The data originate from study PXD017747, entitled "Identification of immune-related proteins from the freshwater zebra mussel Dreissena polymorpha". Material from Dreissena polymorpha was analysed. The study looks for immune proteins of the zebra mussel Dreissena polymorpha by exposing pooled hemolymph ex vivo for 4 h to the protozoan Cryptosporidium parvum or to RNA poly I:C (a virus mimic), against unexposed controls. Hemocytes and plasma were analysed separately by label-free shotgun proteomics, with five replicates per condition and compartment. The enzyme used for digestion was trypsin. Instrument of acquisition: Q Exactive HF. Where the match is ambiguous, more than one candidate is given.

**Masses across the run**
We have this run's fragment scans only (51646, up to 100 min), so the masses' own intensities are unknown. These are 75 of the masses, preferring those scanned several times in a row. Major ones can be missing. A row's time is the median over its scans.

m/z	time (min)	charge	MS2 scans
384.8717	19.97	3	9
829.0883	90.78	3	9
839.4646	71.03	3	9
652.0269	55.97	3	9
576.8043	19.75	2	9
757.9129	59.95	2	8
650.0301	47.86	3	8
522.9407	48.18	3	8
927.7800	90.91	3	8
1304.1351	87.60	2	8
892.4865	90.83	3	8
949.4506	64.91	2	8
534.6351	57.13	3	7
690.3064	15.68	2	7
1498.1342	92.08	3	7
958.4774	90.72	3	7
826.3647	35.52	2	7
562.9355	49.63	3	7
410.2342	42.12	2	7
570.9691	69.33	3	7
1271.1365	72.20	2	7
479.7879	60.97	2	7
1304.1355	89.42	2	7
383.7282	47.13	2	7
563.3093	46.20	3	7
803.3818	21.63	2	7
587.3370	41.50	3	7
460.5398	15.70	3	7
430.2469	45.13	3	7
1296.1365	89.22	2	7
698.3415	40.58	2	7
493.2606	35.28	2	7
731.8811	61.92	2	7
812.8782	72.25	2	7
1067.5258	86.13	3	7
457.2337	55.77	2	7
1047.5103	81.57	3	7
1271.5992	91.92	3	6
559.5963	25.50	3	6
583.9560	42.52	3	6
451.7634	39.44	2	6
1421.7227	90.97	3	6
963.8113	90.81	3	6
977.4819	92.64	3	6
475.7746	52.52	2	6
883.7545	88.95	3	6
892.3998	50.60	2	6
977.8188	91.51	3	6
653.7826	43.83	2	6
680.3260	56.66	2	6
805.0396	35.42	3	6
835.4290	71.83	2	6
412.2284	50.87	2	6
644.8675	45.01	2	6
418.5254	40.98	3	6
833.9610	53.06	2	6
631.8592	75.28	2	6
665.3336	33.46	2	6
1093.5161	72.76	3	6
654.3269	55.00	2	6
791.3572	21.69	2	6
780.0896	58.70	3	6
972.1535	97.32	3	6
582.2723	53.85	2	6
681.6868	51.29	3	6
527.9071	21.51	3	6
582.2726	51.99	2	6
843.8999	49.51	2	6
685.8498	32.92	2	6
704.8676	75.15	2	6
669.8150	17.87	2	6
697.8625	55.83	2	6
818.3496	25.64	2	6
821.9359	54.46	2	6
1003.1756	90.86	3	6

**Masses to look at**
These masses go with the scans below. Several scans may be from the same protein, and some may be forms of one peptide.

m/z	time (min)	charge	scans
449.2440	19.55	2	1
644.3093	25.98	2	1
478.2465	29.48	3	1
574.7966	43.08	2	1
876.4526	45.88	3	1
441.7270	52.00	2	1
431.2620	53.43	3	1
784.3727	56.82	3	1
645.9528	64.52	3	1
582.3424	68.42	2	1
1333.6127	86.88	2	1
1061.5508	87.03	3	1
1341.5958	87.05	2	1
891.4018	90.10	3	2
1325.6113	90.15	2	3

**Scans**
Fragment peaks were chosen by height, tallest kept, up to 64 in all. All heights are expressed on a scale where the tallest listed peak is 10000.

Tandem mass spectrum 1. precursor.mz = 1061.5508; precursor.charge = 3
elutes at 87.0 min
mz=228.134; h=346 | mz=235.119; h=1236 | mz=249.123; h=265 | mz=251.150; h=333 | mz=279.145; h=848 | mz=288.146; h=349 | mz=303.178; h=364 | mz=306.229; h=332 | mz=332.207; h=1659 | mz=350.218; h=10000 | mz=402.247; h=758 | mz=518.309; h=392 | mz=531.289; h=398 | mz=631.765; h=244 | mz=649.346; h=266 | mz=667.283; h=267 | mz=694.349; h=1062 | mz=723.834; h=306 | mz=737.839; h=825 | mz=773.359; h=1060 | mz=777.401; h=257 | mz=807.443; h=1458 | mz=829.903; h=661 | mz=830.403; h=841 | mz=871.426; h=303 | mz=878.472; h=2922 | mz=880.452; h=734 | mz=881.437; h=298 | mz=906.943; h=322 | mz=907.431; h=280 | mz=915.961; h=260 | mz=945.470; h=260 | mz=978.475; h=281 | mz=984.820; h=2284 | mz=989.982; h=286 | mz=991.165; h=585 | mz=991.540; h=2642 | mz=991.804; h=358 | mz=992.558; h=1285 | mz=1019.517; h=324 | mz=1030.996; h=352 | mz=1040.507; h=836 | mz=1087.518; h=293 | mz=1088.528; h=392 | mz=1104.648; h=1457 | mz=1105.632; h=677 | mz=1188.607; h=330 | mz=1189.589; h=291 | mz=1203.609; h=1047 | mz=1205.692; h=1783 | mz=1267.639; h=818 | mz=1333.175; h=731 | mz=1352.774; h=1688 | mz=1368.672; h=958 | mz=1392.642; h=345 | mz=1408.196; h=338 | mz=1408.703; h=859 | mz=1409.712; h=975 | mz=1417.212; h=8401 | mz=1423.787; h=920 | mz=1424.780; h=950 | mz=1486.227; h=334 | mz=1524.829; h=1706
Suggested sequence: none found

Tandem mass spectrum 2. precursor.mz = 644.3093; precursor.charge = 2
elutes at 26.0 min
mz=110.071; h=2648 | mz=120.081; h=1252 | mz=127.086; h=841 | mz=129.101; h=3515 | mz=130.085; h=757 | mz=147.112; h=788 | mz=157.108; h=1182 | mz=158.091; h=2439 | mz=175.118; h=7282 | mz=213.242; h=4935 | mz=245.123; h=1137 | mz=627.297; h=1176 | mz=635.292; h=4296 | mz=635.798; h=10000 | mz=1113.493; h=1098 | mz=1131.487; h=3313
Suggested sequence: no reliable match

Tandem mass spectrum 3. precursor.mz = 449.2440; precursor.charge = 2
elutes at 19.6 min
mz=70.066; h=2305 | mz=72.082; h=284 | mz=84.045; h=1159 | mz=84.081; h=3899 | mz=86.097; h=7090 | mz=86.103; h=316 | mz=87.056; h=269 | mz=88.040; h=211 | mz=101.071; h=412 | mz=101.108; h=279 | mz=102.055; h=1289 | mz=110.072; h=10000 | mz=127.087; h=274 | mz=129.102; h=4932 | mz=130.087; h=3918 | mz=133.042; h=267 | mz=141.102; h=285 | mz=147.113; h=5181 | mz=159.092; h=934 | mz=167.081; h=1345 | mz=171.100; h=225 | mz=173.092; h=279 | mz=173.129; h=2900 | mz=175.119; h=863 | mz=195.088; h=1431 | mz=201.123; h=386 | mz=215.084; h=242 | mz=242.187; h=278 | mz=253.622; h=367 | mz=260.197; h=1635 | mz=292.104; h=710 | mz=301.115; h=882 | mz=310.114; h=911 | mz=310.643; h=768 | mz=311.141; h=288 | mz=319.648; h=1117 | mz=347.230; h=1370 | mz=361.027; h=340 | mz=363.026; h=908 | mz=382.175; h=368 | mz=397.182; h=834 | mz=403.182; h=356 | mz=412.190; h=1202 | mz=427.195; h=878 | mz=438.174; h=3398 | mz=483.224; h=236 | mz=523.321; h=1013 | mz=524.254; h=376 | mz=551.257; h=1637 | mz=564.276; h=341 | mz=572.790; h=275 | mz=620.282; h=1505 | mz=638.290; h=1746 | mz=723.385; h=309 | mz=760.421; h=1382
Suggested sequence: HGDQISLK
Confidence in the match: 99%
Peak labels: 84.045 (Q-NH3 immonium), 84.081 (K-NH3 immonium), 86.097 (L/I immonium), 88.040 (D immonium), 101.071 (Q immonium), 101.108 (K immonium), 110.072 (H immonium), 129.102 (y1-H2O), 130.087 (y1-NH3), 147.113 (y1), 173.129 (internal IS-CO), 195.088 (b2), 201.123 (internal IS), 242.187 (y2-H2O), 260.197 (y2), 292.104 (b3-H2O), 301.115 (internal GDQ), 310.114 (b3), 310.643 (b6-H2O²⁺), 319.648 (b6²⁺), 347.230 (y3), 438.174 (b4), 551.257 (b5), 620.282 (b6-H2O), 638.290 (b6), 760.421 (y7)

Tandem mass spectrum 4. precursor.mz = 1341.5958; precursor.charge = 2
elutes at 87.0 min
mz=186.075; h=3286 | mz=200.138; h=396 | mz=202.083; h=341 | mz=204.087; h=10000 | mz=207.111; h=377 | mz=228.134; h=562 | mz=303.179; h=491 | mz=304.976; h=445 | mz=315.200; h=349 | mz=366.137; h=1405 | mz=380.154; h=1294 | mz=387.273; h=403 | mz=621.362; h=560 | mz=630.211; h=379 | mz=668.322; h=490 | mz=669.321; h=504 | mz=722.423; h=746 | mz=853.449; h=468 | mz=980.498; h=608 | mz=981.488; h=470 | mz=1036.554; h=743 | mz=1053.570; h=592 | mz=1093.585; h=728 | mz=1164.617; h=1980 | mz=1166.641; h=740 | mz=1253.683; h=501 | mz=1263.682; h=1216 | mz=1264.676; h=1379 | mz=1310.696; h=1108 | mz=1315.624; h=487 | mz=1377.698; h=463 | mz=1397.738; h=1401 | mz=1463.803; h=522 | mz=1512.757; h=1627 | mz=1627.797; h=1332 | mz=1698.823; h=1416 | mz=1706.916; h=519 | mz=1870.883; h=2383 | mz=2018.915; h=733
Suggested sequence: GDGSFSNFGDADDSGSLW[Dioxidation]LTSFIVR
Confidence in the match: 85%
Other contenders: other - 15%
Peak labels: 202.083 (a3), 387.273 (y3), 621.362 (y5), 722.423 (y6), 1036.554 (y8-NH3), 1053.570 (y8), 1166.641 (y9), 1253.683 (y10), 1310.696 (y11), 1397.738 (y12), 1512.757 (y13), 1627.797 (y14), 1698.823 (y15), 1870.883 (y17)

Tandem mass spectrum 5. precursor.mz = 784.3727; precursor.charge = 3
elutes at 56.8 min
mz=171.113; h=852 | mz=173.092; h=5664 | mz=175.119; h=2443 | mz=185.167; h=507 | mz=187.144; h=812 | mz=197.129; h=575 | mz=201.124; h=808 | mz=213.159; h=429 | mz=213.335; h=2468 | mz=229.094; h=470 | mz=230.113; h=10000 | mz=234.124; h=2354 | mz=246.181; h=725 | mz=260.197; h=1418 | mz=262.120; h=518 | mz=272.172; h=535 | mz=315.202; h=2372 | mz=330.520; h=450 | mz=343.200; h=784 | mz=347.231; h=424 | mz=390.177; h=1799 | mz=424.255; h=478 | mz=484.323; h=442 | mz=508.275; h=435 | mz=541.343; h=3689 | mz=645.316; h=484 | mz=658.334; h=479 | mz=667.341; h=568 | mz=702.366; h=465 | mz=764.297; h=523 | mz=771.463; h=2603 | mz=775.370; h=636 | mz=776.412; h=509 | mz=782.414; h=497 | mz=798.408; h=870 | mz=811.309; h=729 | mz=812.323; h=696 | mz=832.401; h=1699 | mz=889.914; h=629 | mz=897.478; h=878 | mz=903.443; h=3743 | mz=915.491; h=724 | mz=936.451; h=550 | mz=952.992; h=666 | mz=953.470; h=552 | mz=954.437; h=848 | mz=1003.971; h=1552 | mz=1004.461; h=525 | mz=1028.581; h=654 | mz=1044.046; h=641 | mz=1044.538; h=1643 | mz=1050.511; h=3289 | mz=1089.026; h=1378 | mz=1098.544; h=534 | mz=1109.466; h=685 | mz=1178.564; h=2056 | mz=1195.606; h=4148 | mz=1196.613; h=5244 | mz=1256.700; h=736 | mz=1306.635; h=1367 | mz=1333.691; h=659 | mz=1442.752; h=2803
Suggested sequence: TAGIVEDN[Deamidated]SEHPSNVYNNFLK as its M+2 isotope
Confidence in the match: 85%
Other contenders: other - 15%
Peak labels: 173.092 (b2), 230.113 (b3), 260.197 (y2), 315.202 (a4), 343.200 (b4), 424.255 (b5-H2O), 658.334 (y11-NH3²⁺), 798.408 (y6), 832.401 (y14²⁺), 889.914 (y15²⁺), 897.478 (y7), 954.437 (y16²⁺), 1003.971 (y17²⁺), 1089.026 (y19²⁺), 1098.544 (y9), 1178.564 (y10-NH3), 1195.606 (y10), 1196.613 (y10 M+1)

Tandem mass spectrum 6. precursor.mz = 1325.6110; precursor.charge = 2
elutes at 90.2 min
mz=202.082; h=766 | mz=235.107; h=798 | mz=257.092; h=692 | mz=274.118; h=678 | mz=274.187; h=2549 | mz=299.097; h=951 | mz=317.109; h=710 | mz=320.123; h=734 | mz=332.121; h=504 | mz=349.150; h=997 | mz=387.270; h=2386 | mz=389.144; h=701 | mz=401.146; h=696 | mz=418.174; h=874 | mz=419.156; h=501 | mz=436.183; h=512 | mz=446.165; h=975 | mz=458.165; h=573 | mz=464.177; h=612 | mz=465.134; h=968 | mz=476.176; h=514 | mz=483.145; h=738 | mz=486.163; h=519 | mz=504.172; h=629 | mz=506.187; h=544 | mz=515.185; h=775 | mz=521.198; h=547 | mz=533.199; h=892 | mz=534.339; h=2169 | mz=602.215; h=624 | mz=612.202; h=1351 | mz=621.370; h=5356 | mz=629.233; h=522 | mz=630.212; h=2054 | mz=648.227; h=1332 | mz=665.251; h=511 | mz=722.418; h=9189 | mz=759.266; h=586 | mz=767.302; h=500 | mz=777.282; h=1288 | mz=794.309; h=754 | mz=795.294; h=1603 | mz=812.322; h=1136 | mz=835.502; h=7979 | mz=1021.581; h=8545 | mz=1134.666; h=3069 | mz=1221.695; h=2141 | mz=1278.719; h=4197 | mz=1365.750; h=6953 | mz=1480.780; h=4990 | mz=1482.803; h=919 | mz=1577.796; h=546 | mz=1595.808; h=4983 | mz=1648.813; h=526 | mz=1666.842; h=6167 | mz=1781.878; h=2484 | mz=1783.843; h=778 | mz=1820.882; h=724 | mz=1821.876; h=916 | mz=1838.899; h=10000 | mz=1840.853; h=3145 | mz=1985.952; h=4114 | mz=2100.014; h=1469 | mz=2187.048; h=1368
Relative to scan 4, this peptide measures about 31.97 Da lighter. Shared peaks include scan 4's y3, y5 and y6. Shifted by that mass: that scan's y8 to 1021.581, y9 to 1134.666, y10 to 1221.695, y11 to 1278.719, y12 to 1365.750.
Suggested sequence: GDGSFSNFGDADDSGSLWLTSFIVR
Confidence in the match: 99%
Peak labels: 202.082 (a3), 235.107 (internal SF), 274.187 (y2), 299.097 (b4-H2O), 317.109 (b4), 320.123 (internal FGD), 349.150 (internal FSN), 387.270 (y3), 436.183 (a5), 446.165 (b5-H2O), 464.177 (b5), 533.199 (b6-H2O), 534.339 (y4), 621.370 (y5), 648.227 (b7-NH3), 665.251 (b7), 722.418 (y6), 794.309 (b8-H2O), 795.294 (b8-NH3), 812.322 (b8), 835.502 (y7), 1021.581 (y8), 1134.666 (y9), 1221.695 (y10), 1278.719 (y11), 1365.750 (y12), 1480.780 (y13), 1577.796 (y14-H2O), 1595.808 (y14), 1666.842 (y15), 1781.878 (y16), 1820.882 (y17-H2O), 1821.876 (y17-NH3), 1838.899 (y17), 1985.952 (y18), 2100.014 (y19), 2187.048 (y20)

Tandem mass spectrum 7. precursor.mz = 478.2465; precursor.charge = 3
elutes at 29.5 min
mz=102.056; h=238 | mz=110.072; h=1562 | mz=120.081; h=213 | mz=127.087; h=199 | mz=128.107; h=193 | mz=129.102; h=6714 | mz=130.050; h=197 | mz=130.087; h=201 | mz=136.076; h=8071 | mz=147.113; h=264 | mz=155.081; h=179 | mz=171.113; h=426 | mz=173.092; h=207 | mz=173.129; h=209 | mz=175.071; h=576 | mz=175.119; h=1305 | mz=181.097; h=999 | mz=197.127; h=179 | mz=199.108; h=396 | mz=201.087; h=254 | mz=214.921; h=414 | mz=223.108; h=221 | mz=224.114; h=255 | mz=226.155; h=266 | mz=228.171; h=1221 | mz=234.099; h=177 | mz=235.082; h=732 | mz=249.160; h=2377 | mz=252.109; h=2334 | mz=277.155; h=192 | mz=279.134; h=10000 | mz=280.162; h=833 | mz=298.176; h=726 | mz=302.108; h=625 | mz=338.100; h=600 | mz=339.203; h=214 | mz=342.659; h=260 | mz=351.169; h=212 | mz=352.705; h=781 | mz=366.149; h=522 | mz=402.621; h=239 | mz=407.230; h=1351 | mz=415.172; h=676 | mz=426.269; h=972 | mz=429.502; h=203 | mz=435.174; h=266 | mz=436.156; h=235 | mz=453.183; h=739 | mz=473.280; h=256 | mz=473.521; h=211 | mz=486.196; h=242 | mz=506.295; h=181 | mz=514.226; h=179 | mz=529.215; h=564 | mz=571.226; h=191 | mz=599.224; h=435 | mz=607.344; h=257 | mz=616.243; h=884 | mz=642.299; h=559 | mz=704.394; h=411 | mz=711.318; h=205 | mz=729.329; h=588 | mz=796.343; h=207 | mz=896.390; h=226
Suggested sequence: LYNHNSPTVKPY
Confidence in the match: 99%
Peak labels: 110.072 (H immonium), 136.076 (Y immonium), 171.113 (internal PT-CO), 181.097 (internal PT-H2O), 199.108 (internal PT), 224.114 (internal NH-CO), 226.155 (internal KP), 228.171 (internal VK), 249.160 (a2), 252.109 (internal NH), 277.155 (b2), 279.134 (y2), 298.176 (internal PTV), 352.705 (y6²⁺), 366.149 (internal NHN), 407.230 (y3), 415.172 (internal YNH), 426.269 (internal PTVK), 453.183 (internal NHNS), 506.295 (y4), 529.215 (internal YNHN), 607.344 (y5), 642.299 (b5), 704.394 (y6), 711.318 (b6-H2O), 729.329 (b6)

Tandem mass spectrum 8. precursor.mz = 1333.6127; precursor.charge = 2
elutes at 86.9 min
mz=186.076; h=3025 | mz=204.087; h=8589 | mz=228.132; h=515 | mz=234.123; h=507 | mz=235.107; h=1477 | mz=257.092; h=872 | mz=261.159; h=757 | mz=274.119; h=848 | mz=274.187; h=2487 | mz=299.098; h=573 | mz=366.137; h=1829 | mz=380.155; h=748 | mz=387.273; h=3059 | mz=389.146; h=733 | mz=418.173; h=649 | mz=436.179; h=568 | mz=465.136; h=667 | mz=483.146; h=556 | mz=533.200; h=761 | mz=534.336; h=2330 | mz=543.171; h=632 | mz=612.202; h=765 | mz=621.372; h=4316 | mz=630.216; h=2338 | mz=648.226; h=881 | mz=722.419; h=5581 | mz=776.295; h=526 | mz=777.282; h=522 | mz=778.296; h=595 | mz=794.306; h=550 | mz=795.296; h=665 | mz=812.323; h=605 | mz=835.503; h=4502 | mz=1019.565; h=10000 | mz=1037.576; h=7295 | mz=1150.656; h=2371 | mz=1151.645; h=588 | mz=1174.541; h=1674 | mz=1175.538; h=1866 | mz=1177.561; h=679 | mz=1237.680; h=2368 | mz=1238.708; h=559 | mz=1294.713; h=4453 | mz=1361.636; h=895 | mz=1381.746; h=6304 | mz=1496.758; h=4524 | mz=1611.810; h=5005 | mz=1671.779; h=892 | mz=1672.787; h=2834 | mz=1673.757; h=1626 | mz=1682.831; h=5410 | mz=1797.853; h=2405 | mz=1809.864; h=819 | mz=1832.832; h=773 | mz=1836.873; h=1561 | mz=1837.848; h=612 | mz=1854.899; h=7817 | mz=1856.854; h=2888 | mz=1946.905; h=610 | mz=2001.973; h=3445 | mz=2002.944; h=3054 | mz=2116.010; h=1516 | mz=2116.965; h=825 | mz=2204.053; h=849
Relative to scan 6, the neutral mass is about 16.00 Da heavier. Shared peaks include that scan's b8, y2, y3, y4, y5, y6 and y7. Moved by the same mass: scan 6's y8 to 1037.576, y9 to 1150.656, y10 to 1237.680, y11 to 1294.713, y12 to 1381.746.
Suggested sequence: GDGSFSNFGDADDSGSLW[Oxidation]LTSFIVR
Confidence in the match: 90%
Peak labels: 235.107 (internal SF), 261.159 (internal FI), 274.187 (y2), 299.098 (b4-H2O), 387.273 (y3), 436.179 (internal SFSN), 533.200 (b6-H2O), 534.336 (y4), 621.372 (y5), 648.226 (b7-NH3), 722.419 (y6), 794.306 (b8-H2O), 795.296 (b8-NH3), 812.323 (b8), 835.503 (y7), 1019.565 (y8-H2O), 1037.576 (y8), 1150.656 (y9), 1175.538 (y21²⁺), 1237.680 (y10), 1294.713 (y11), 1381.746 (y12), 1496.758 (y13), 1611.810 (y14), 1682.831 (y15), 1797.853 (y16), 1836.873 (y17-H2O), 1837.848 (y17-NH3), 1854.899 (y17), 2001.973 (y18), 2116.010 (y19)

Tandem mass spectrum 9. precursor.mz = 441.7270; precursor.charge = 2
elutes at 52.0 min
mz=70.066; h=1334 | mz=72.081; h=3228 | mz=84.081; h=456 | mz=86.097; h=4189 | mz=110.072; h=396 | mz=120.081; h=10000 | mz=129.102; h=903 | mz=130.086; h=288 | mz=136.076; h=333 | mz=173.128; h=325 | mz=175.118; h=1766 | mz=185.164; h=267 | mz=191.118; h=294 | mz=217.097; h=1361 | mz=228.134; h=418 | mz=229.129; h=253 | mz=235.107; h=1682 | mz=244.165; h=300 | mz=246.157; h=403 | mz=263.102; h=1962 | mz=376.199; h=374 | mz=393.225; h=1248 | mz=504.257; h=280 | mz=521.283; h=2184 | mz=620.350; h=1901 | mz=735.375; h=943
Suggested sequence: FDVQFAR
Confidence in the match: 99%
Peak labels: 72.081 (V immonium), 120.081 (F immonium), 175.118 (y1), 228.134 (internal VQ), 229.129 (y2-NH3), 235.107 (a2), 246.157 (y2), 263.102 (b2), 376.199 (y3-NH3), 393.225 (y3), 504.257 (y4-NH3), 521.283 (y4), 620.350 (y5), 735.375 (y6)

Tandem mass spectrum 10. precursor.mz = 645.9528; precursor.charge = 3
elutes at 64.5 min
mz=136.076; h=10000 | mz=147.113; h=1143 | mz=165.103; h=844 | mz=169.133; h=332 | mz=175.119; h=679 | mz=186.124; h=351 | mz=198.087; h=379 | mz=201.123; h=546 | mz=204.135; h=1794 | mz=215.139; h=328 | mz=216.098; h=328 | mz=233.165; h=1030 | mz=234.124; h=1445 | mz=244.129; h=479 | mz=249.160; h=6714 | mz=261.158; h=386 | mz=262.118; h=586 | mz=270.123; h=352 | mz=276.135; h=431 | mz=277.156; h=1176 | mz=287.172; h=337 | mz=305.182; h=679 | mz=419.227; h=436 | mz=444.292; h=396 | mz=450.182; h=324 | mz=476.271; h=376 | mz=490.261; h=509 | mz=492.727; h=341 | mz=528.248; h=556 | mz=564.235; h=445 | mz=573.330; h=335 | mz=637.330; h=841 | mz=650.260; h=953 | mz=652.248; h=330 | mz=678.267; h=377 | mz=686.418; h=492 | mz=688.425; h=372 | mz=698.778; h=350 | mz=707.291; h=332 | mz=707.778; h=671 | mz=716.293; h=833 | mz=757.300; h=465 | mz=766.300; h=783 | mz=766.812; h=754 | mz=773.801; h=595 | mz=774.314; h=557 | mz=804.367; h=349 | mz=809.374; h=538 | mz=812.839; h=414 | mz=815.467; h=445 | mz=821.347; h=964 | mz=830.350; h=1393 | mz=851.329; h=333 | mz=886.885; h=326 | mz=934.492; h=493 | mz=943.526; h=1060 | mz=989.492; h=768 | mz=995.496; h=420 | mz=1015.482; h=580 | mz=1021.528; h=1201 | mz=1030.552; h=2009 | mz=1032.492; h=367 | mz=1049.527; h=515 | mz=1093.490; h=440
Suggested sequence: YILDNQNLDGDFANTGK and a calcium ion in place of two protons (+37.947 Da), position not fixed by the fragments
Confidence in the match: 90%
Peak labels: 136.076 (Y immonium), 147.113 (y1), 186.124 (y2-H2O), 198.087 (internal NT-H2O), 204.135 (y2), 216.098 (internal NT), 249.160 (a2), 277.156 (b2), 287.172 (y3-H2O), 305.182 (y3), 419.227 (y4), 490.261 (y5), 637.330 (y6), 650.260 (y12-H2O²⁺), 707.291 (y13-H2O²⁺), 707.778 (y13-NH3²⁺), 716.293 (y13²⁺), 773.801 (y14²⁺), 809.374 (y8), 821.347 (y15-H2O²⁺), 830.350 (y15²⁺), 886.885 (y16²⁺)

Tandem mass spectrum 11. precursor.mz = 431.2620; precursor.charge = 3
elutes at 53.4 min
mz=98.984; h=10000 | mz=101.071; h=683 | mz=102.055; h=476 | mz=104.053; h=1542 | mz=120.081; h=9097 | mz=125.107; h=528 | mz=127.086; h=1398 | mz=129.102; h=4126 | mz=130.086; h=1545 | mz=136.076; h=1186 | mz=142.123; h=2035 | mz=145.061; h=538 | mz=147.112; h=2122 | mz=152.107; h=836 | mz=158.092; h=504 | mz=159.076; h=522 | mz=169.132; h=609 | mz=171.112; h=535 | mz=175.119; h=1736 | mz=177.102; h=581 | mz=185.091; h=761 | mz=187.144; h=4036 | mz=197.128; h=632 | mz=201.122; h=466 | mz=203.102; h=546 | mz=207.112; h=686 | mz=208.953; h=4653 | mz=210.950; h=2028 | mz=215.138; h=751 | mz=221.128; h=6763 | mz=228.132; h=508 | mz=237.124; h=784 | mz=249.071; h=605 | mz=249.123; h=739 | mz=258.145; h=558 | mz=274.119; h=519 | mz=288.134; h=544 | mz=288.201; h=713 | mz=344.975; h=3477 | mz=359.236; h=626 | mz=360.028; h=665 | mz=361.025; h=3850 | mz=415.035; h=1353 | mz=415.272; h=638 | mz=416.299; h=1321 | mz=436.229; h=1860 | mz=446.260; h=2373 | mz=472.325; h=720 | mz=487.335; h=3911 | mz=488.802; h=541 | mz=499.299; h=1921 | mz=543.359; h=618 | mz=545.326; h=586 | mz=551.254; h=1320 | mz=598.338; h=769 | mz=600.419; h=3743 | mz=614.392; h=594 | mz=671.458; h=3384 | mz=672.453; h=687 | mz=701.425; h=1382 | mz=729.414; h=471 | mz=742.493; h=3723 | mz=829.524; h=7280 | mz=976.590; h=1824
Suggested sequence: LTTFSAALALRK
Confidence in the match: 99%
Peak labels: 120.081 (F immonium), 129.102 (y1-H2O), 130.086 (y1-NH3), 147.112 (y1), 187.144 (a2), 197.128 (b2-H2O), 215.138 (b2), 415.272 (y8²⁺), 416.299 (y3), 487.335 (y4), 488.802 (y9²⁺), 600.419 (y5), 671.458 (y6), 742.493 (y7), 829.524 (y8), 976.590 (y9)

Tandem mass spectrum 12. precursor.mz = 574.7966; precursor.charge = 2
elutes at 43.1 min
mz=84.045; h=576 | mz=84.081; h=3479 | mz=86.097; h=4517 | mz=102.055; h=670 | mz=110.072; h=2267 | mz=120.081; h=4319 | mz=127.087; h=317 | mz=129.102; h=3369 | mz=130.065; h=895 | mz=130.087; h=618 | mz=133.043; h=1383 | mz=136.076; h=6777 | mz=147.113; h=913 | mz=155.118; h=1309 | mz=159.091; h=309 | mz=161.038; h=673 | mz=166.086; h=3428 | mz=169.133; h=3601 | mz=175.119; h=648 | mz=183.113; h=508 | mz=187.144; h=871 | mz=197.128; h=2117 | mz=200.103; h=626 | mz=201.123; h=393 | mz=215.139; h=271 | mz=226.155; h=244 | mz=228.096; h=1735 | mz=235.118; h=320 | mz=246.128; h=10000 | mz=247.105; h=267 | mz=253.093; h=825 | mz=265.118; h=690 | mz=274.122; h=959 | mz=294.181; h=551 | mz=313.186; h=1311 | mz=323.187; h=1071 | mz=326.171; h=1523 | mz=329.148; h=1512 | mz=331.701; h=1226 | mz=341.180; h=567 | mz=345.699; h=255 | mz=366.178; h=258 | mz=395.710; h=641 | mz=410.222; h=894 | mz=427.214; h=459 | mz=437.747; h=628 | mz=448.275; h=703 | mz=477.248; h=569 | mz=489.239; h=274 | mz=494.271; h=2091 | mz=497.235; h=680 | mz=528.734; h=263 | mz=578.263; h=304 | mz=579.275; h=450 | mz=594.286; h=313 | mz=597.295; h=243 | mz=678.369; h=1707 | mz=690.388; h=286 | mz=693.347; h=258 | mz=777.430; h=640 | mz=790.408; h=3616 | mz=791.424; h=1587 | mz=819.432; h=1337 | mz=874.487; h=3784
Suggested sequence: not identified

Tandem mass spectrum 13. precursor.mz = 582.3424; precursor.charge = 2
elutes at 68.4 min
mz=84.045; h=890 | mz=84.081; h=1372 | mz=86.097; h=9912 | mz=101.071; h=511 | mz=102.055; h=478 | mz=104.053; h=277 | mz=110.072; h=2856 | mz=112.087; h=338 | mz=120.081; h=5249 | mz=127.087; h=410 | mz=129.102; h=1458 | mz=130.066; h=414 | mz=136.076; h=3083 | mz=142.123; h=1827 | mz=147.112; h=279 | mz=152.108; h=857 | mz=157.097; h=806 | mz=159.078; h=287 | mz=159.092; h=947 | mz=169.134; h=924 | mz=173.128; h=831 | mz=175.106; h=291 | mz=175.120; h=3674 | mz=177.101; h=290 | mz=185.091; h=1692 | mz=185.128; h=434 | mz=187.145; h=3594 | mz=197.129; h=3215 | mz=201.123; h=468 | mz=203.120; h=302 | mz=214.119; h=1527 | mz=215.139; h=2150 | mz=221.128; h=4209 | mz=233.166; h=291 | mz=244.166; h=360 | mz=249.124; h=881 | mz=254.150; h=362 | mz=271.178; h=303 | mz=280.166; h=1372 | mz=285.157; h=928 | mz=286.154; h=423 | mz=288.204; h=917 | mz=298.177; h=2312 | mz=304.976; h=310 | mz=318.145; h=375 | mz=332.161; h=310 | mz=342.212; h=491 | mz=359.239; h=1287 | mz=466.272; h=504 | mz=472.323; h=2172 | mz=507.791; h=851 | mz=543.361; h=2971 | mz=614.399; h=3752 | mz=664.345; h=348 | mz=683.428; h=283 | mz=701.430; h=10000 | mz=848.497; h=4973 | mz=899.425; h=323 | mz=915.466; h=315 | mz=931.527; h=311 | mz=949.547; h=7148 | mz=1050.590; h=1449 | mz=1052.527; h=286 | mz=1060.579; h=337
Compared with scan 11, this peptide measures about 128.09 Da lighter. Shared peaks include scan 11's b2. Moved by the same mass: scan 11's y3 to 288.204 (y2 here), y4 to 359.239 (y3 here), y5 to 472.323 (y4 here), y6 to 543.361 (y5 here), y7 to 614.399 (y6 here).
Suggested sequence: LTTFSAALALR
Confidence in the match: 99%
Peak labels: 86.097 (L/I immonium), 112.087 (R-NH3 immonium), 120.081 (F immonium), 159.078 (internal SA), 175.120 (y1), 185.128 (internal AL), 187.145 (a2), 197.129 (b2-H2O), 215.139 (b2), 221.128 (internal TF-CO), 249.124 (internal TF), 271.178 (y2-NH3), 288.204 (y2), 298.177 (b3-H2O), 342.212 (y3-NH3), 359.239 (y3), 466.272 (y9-H2O²⁺), 472.323 (y4), 543.361 (y5), 614.399 (y6), 683.428 (y7-H2O), 701.430 (y7), 848.497 (y8), 931.527 (y9-H2O), 949.547 (y9), 1050.590 (y10)

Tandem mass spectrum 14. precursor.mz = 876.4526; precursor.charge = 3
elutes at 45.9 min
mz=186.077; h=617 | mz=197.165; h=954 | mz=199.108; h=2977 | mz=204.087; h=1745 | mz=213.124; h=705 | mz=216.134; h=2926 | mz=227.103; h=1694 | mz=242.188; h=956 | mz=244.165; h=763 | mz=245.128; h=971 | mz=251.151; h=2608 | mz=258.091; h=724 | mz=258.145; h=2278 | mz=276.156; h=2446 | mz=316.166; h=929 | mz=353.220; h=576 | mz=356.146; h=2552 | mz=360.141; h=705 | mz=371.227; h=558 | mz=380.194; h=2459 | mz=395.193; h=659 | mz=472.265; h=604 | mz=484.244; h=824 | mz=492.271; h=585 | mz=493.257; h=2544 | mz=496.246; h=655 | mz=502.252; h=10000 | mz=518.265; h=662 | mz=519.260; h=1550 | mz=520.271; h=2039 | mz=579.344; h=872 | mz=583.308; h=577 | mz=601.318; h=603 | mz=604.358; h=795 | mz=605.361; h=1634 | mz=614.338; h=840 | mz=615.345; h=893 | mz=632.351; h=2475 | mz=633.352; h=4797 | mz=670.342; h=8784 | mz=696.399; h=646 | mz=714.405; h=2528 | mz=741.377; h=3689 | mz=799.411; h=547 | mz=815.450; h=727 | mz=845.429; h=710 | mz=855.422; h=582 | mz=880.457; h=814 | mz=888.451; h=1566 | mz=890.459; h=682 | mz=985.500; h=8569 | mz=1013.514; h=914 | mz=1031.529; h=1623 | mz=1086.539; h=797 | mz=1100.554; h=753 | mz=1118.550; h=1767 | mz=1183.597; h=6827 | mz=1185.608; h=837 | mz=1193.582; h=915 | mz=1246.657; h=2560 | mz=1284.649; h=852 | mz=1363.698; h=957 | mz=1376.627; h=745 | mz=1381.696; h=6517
Suggested sequence: KIEETLTSESKPTPTPFAPAPEEK
Confidence in the match: 99%
Peak labels: 199.108 (internal PT), 216.134 (internal SK), 227.103 (internal PE), 242.188 (b2), 245.128 (internal PF), 258.145 (y2-H2O), 276.156 (y2), 316.166 (internal PFA), 353.220 (b3-H2O), 356.146 (internal PEE), 360.141 (internal EET), 371.227 (b3), 395.193 (internal PAPE), 484.244 (y4-H2O), 493.257 (y9²⁺), 502.252 (y4), 583.308 (b5-H2O), 601.318 (b5), 670.342 (y6), 696.399 (b6-H2O), 714.405 (b6), 741.377 (y7), 815.450 (b7), 888.451 (y8), 985.500 (y9), 1013.514 (b9-H2O), 1031.529 (b9), 1086.539 (y10), 1100.554 (b10-H2O), 1118.550 (b10), 1183.597 (y11), 1193.582 (y22²⁺), 1246.657 (b11), 1284.649 (y12), 1363.698 (y13-H2O), 1381.696 (y13)

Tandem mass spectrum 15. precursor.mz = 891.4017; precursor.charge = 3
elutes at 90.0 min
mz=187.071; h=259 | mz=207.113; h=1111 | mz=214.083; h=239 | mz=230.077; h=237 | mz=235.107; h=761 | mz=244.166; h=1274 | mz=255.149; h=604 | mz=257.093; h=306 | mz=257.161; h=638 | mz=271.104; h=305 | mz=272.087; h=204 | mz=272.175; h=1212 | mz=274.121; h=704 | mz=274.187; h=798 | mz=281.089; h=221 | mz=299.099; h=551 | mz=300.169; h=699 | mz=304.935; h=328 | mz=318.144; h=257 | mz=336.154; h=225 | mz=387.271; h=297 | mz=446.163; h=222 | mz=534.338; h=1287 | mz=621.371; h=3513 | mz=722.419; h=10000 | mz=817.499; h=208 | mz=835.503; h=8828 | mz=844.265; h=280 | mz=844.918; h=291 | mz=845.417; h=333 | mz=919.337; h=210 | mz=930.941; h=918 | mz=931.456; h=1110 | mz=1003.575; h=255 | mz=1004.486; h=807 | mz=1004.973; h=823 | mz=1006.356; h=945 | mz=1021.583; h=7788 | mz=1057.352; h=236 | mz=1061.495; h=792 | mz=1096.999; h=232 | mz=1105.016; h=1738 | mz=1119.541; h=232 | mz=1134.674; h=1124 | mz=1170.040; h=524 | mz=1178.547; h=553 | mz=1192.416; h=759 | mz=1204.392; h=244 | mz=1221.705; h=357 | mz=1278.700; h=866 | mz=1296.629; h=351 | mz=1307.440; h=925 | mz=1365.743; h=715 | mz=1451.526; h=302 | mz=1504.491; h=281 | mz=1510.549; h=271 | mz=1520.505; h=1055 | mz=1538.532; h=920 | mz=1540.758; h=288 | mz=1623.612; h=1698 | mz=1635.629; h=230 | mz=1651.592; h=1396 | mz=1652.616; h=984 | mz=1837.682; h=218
Relative to scan 6, the neutral mass is about 21.98 Da heavier. The peaks in common include that scan's y4, y5, y6, y7, y8, y9, y10 and y12.
Suggested sequence: GDGSFSNFGDADDSGSLWLTSFIVR + a sodium ion in place of a proton (+21.982 Da) (site open)
Confidence in the match: 90%
Peak labels: 187.071 (internal DA), 207.113 (internal SF-CO), 230.077 (b3), 235.107 (internal SF), 257.161 (y2-NH3), 272.175 (internal LW-CO), 274.187 (y2), 299.099 (b4-H2O), 300.169 (internal LW), 318.144 (internal TSF-H2O), 336.154 (internal TSF), 387.271 (y3), 446.163 (b5-H2O), 534.338 (y4), 621.371 (y5), 722.419 (y6), 817.499 (y7-H2O), 835.503 (y7), 844.918 (y15²⁺), 845.417 (y15²⁺ M+1), 930.941 (y17²⁺), 1003.575 (y8-H2O), 1004.486 (y18²⁺), 1021.583 (y8), 1061.495 (y19²⁺), 1105.016 (y20²⁺), 1134.674 (y9), 1170.040 (y21-NH3²⁺), 1178.547 (y21²⁺), 1192.416 (b12), 1221.705 (y10), 1307.440 (b13), 1365.743 (y12), 1520.505 (b16-H2O), 1538.532 (b16), 1623.612 (a17), 1651.592 (b17), 1837.682 (b18)

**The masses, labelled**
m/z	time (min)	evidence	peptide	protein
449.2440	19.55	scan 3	HGDQISLK	Uncharacterized protein (A0A9D4QWG8)
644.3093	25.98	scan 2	not assigned	-
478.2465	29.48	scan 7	LYNHNSPTVKPY	Uncharacterized protein (A0A9D4QWG8)
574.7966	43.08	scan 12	not assigned	-
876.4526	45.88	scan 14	KIEETLTSESKPTPTPFAPAPEEK	Uncharacterized protein (A0A9D4G9K4)
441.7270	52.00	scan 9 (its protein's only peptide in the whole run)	FDVQFAR	Multifunctional fusion protein (A0A9D3Y1P5) (rests on one peptide)
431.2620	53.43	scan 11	LTTFSAALALRK	Uncharacterized protein (A0A9D4QWG8)
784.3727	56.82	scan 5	TAGIVEDN[Deamidated]SEHPSNVYNNFLK as its M+2 isotope	Uncharacterized protein (A0A9D4QWG8)
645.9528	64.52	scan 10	YILDNQNLDGDFANTGK and a calcium ion in place of two protons (+37.947 Da), position not fixed by the fragments	Uncharacterized protein (A0A9D4K9F4)
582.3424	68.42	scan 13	LTTFSAALALR	Uncharacterized protein (A0A9D4QWG8)
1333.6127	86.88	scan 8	GDGSFSNFGDADDSGSLW[Oxidation]LTSFIVR	Uncharacterized protein (A0A9D4K9F4)
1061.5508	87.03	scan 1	not assigned	-
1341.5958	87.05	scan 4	GDGSFSNFGDADDSGSLW[Dioxidation]LTSFIVR	Uncharacterized protein (A0A9D4K9F4)
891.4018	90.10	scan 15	GDGSFSNFGDADDSGSLWLTSFIVR and a sodium ion in place of a proton (+21.982 Da), position not fixed by the fragments	Uncharacterized protein (A0A9D4K9F4)
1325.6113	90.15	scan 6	GDGSFSNFGDADDSGSLWLTSFIVR	Uncharacterized protein (A0A9D4K9F4)

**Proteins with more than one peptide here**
- Scans 3, 5, 7, 11 and 13: 5 peptides of Uncharacterized protein (DPMN_087769, A0A9D4QWG8). These scans cover residues 303-314, 348-368, 394-401 and 580-591 of its 591 residues.
- Scans 4, 6, 8, 10 and 15: 2 peptides of Uncharacterized protein (DPMN_108715, A0A9D4K9F4). These scans cover residues 1043-1067 and 1075-1091 of its 1146 residues.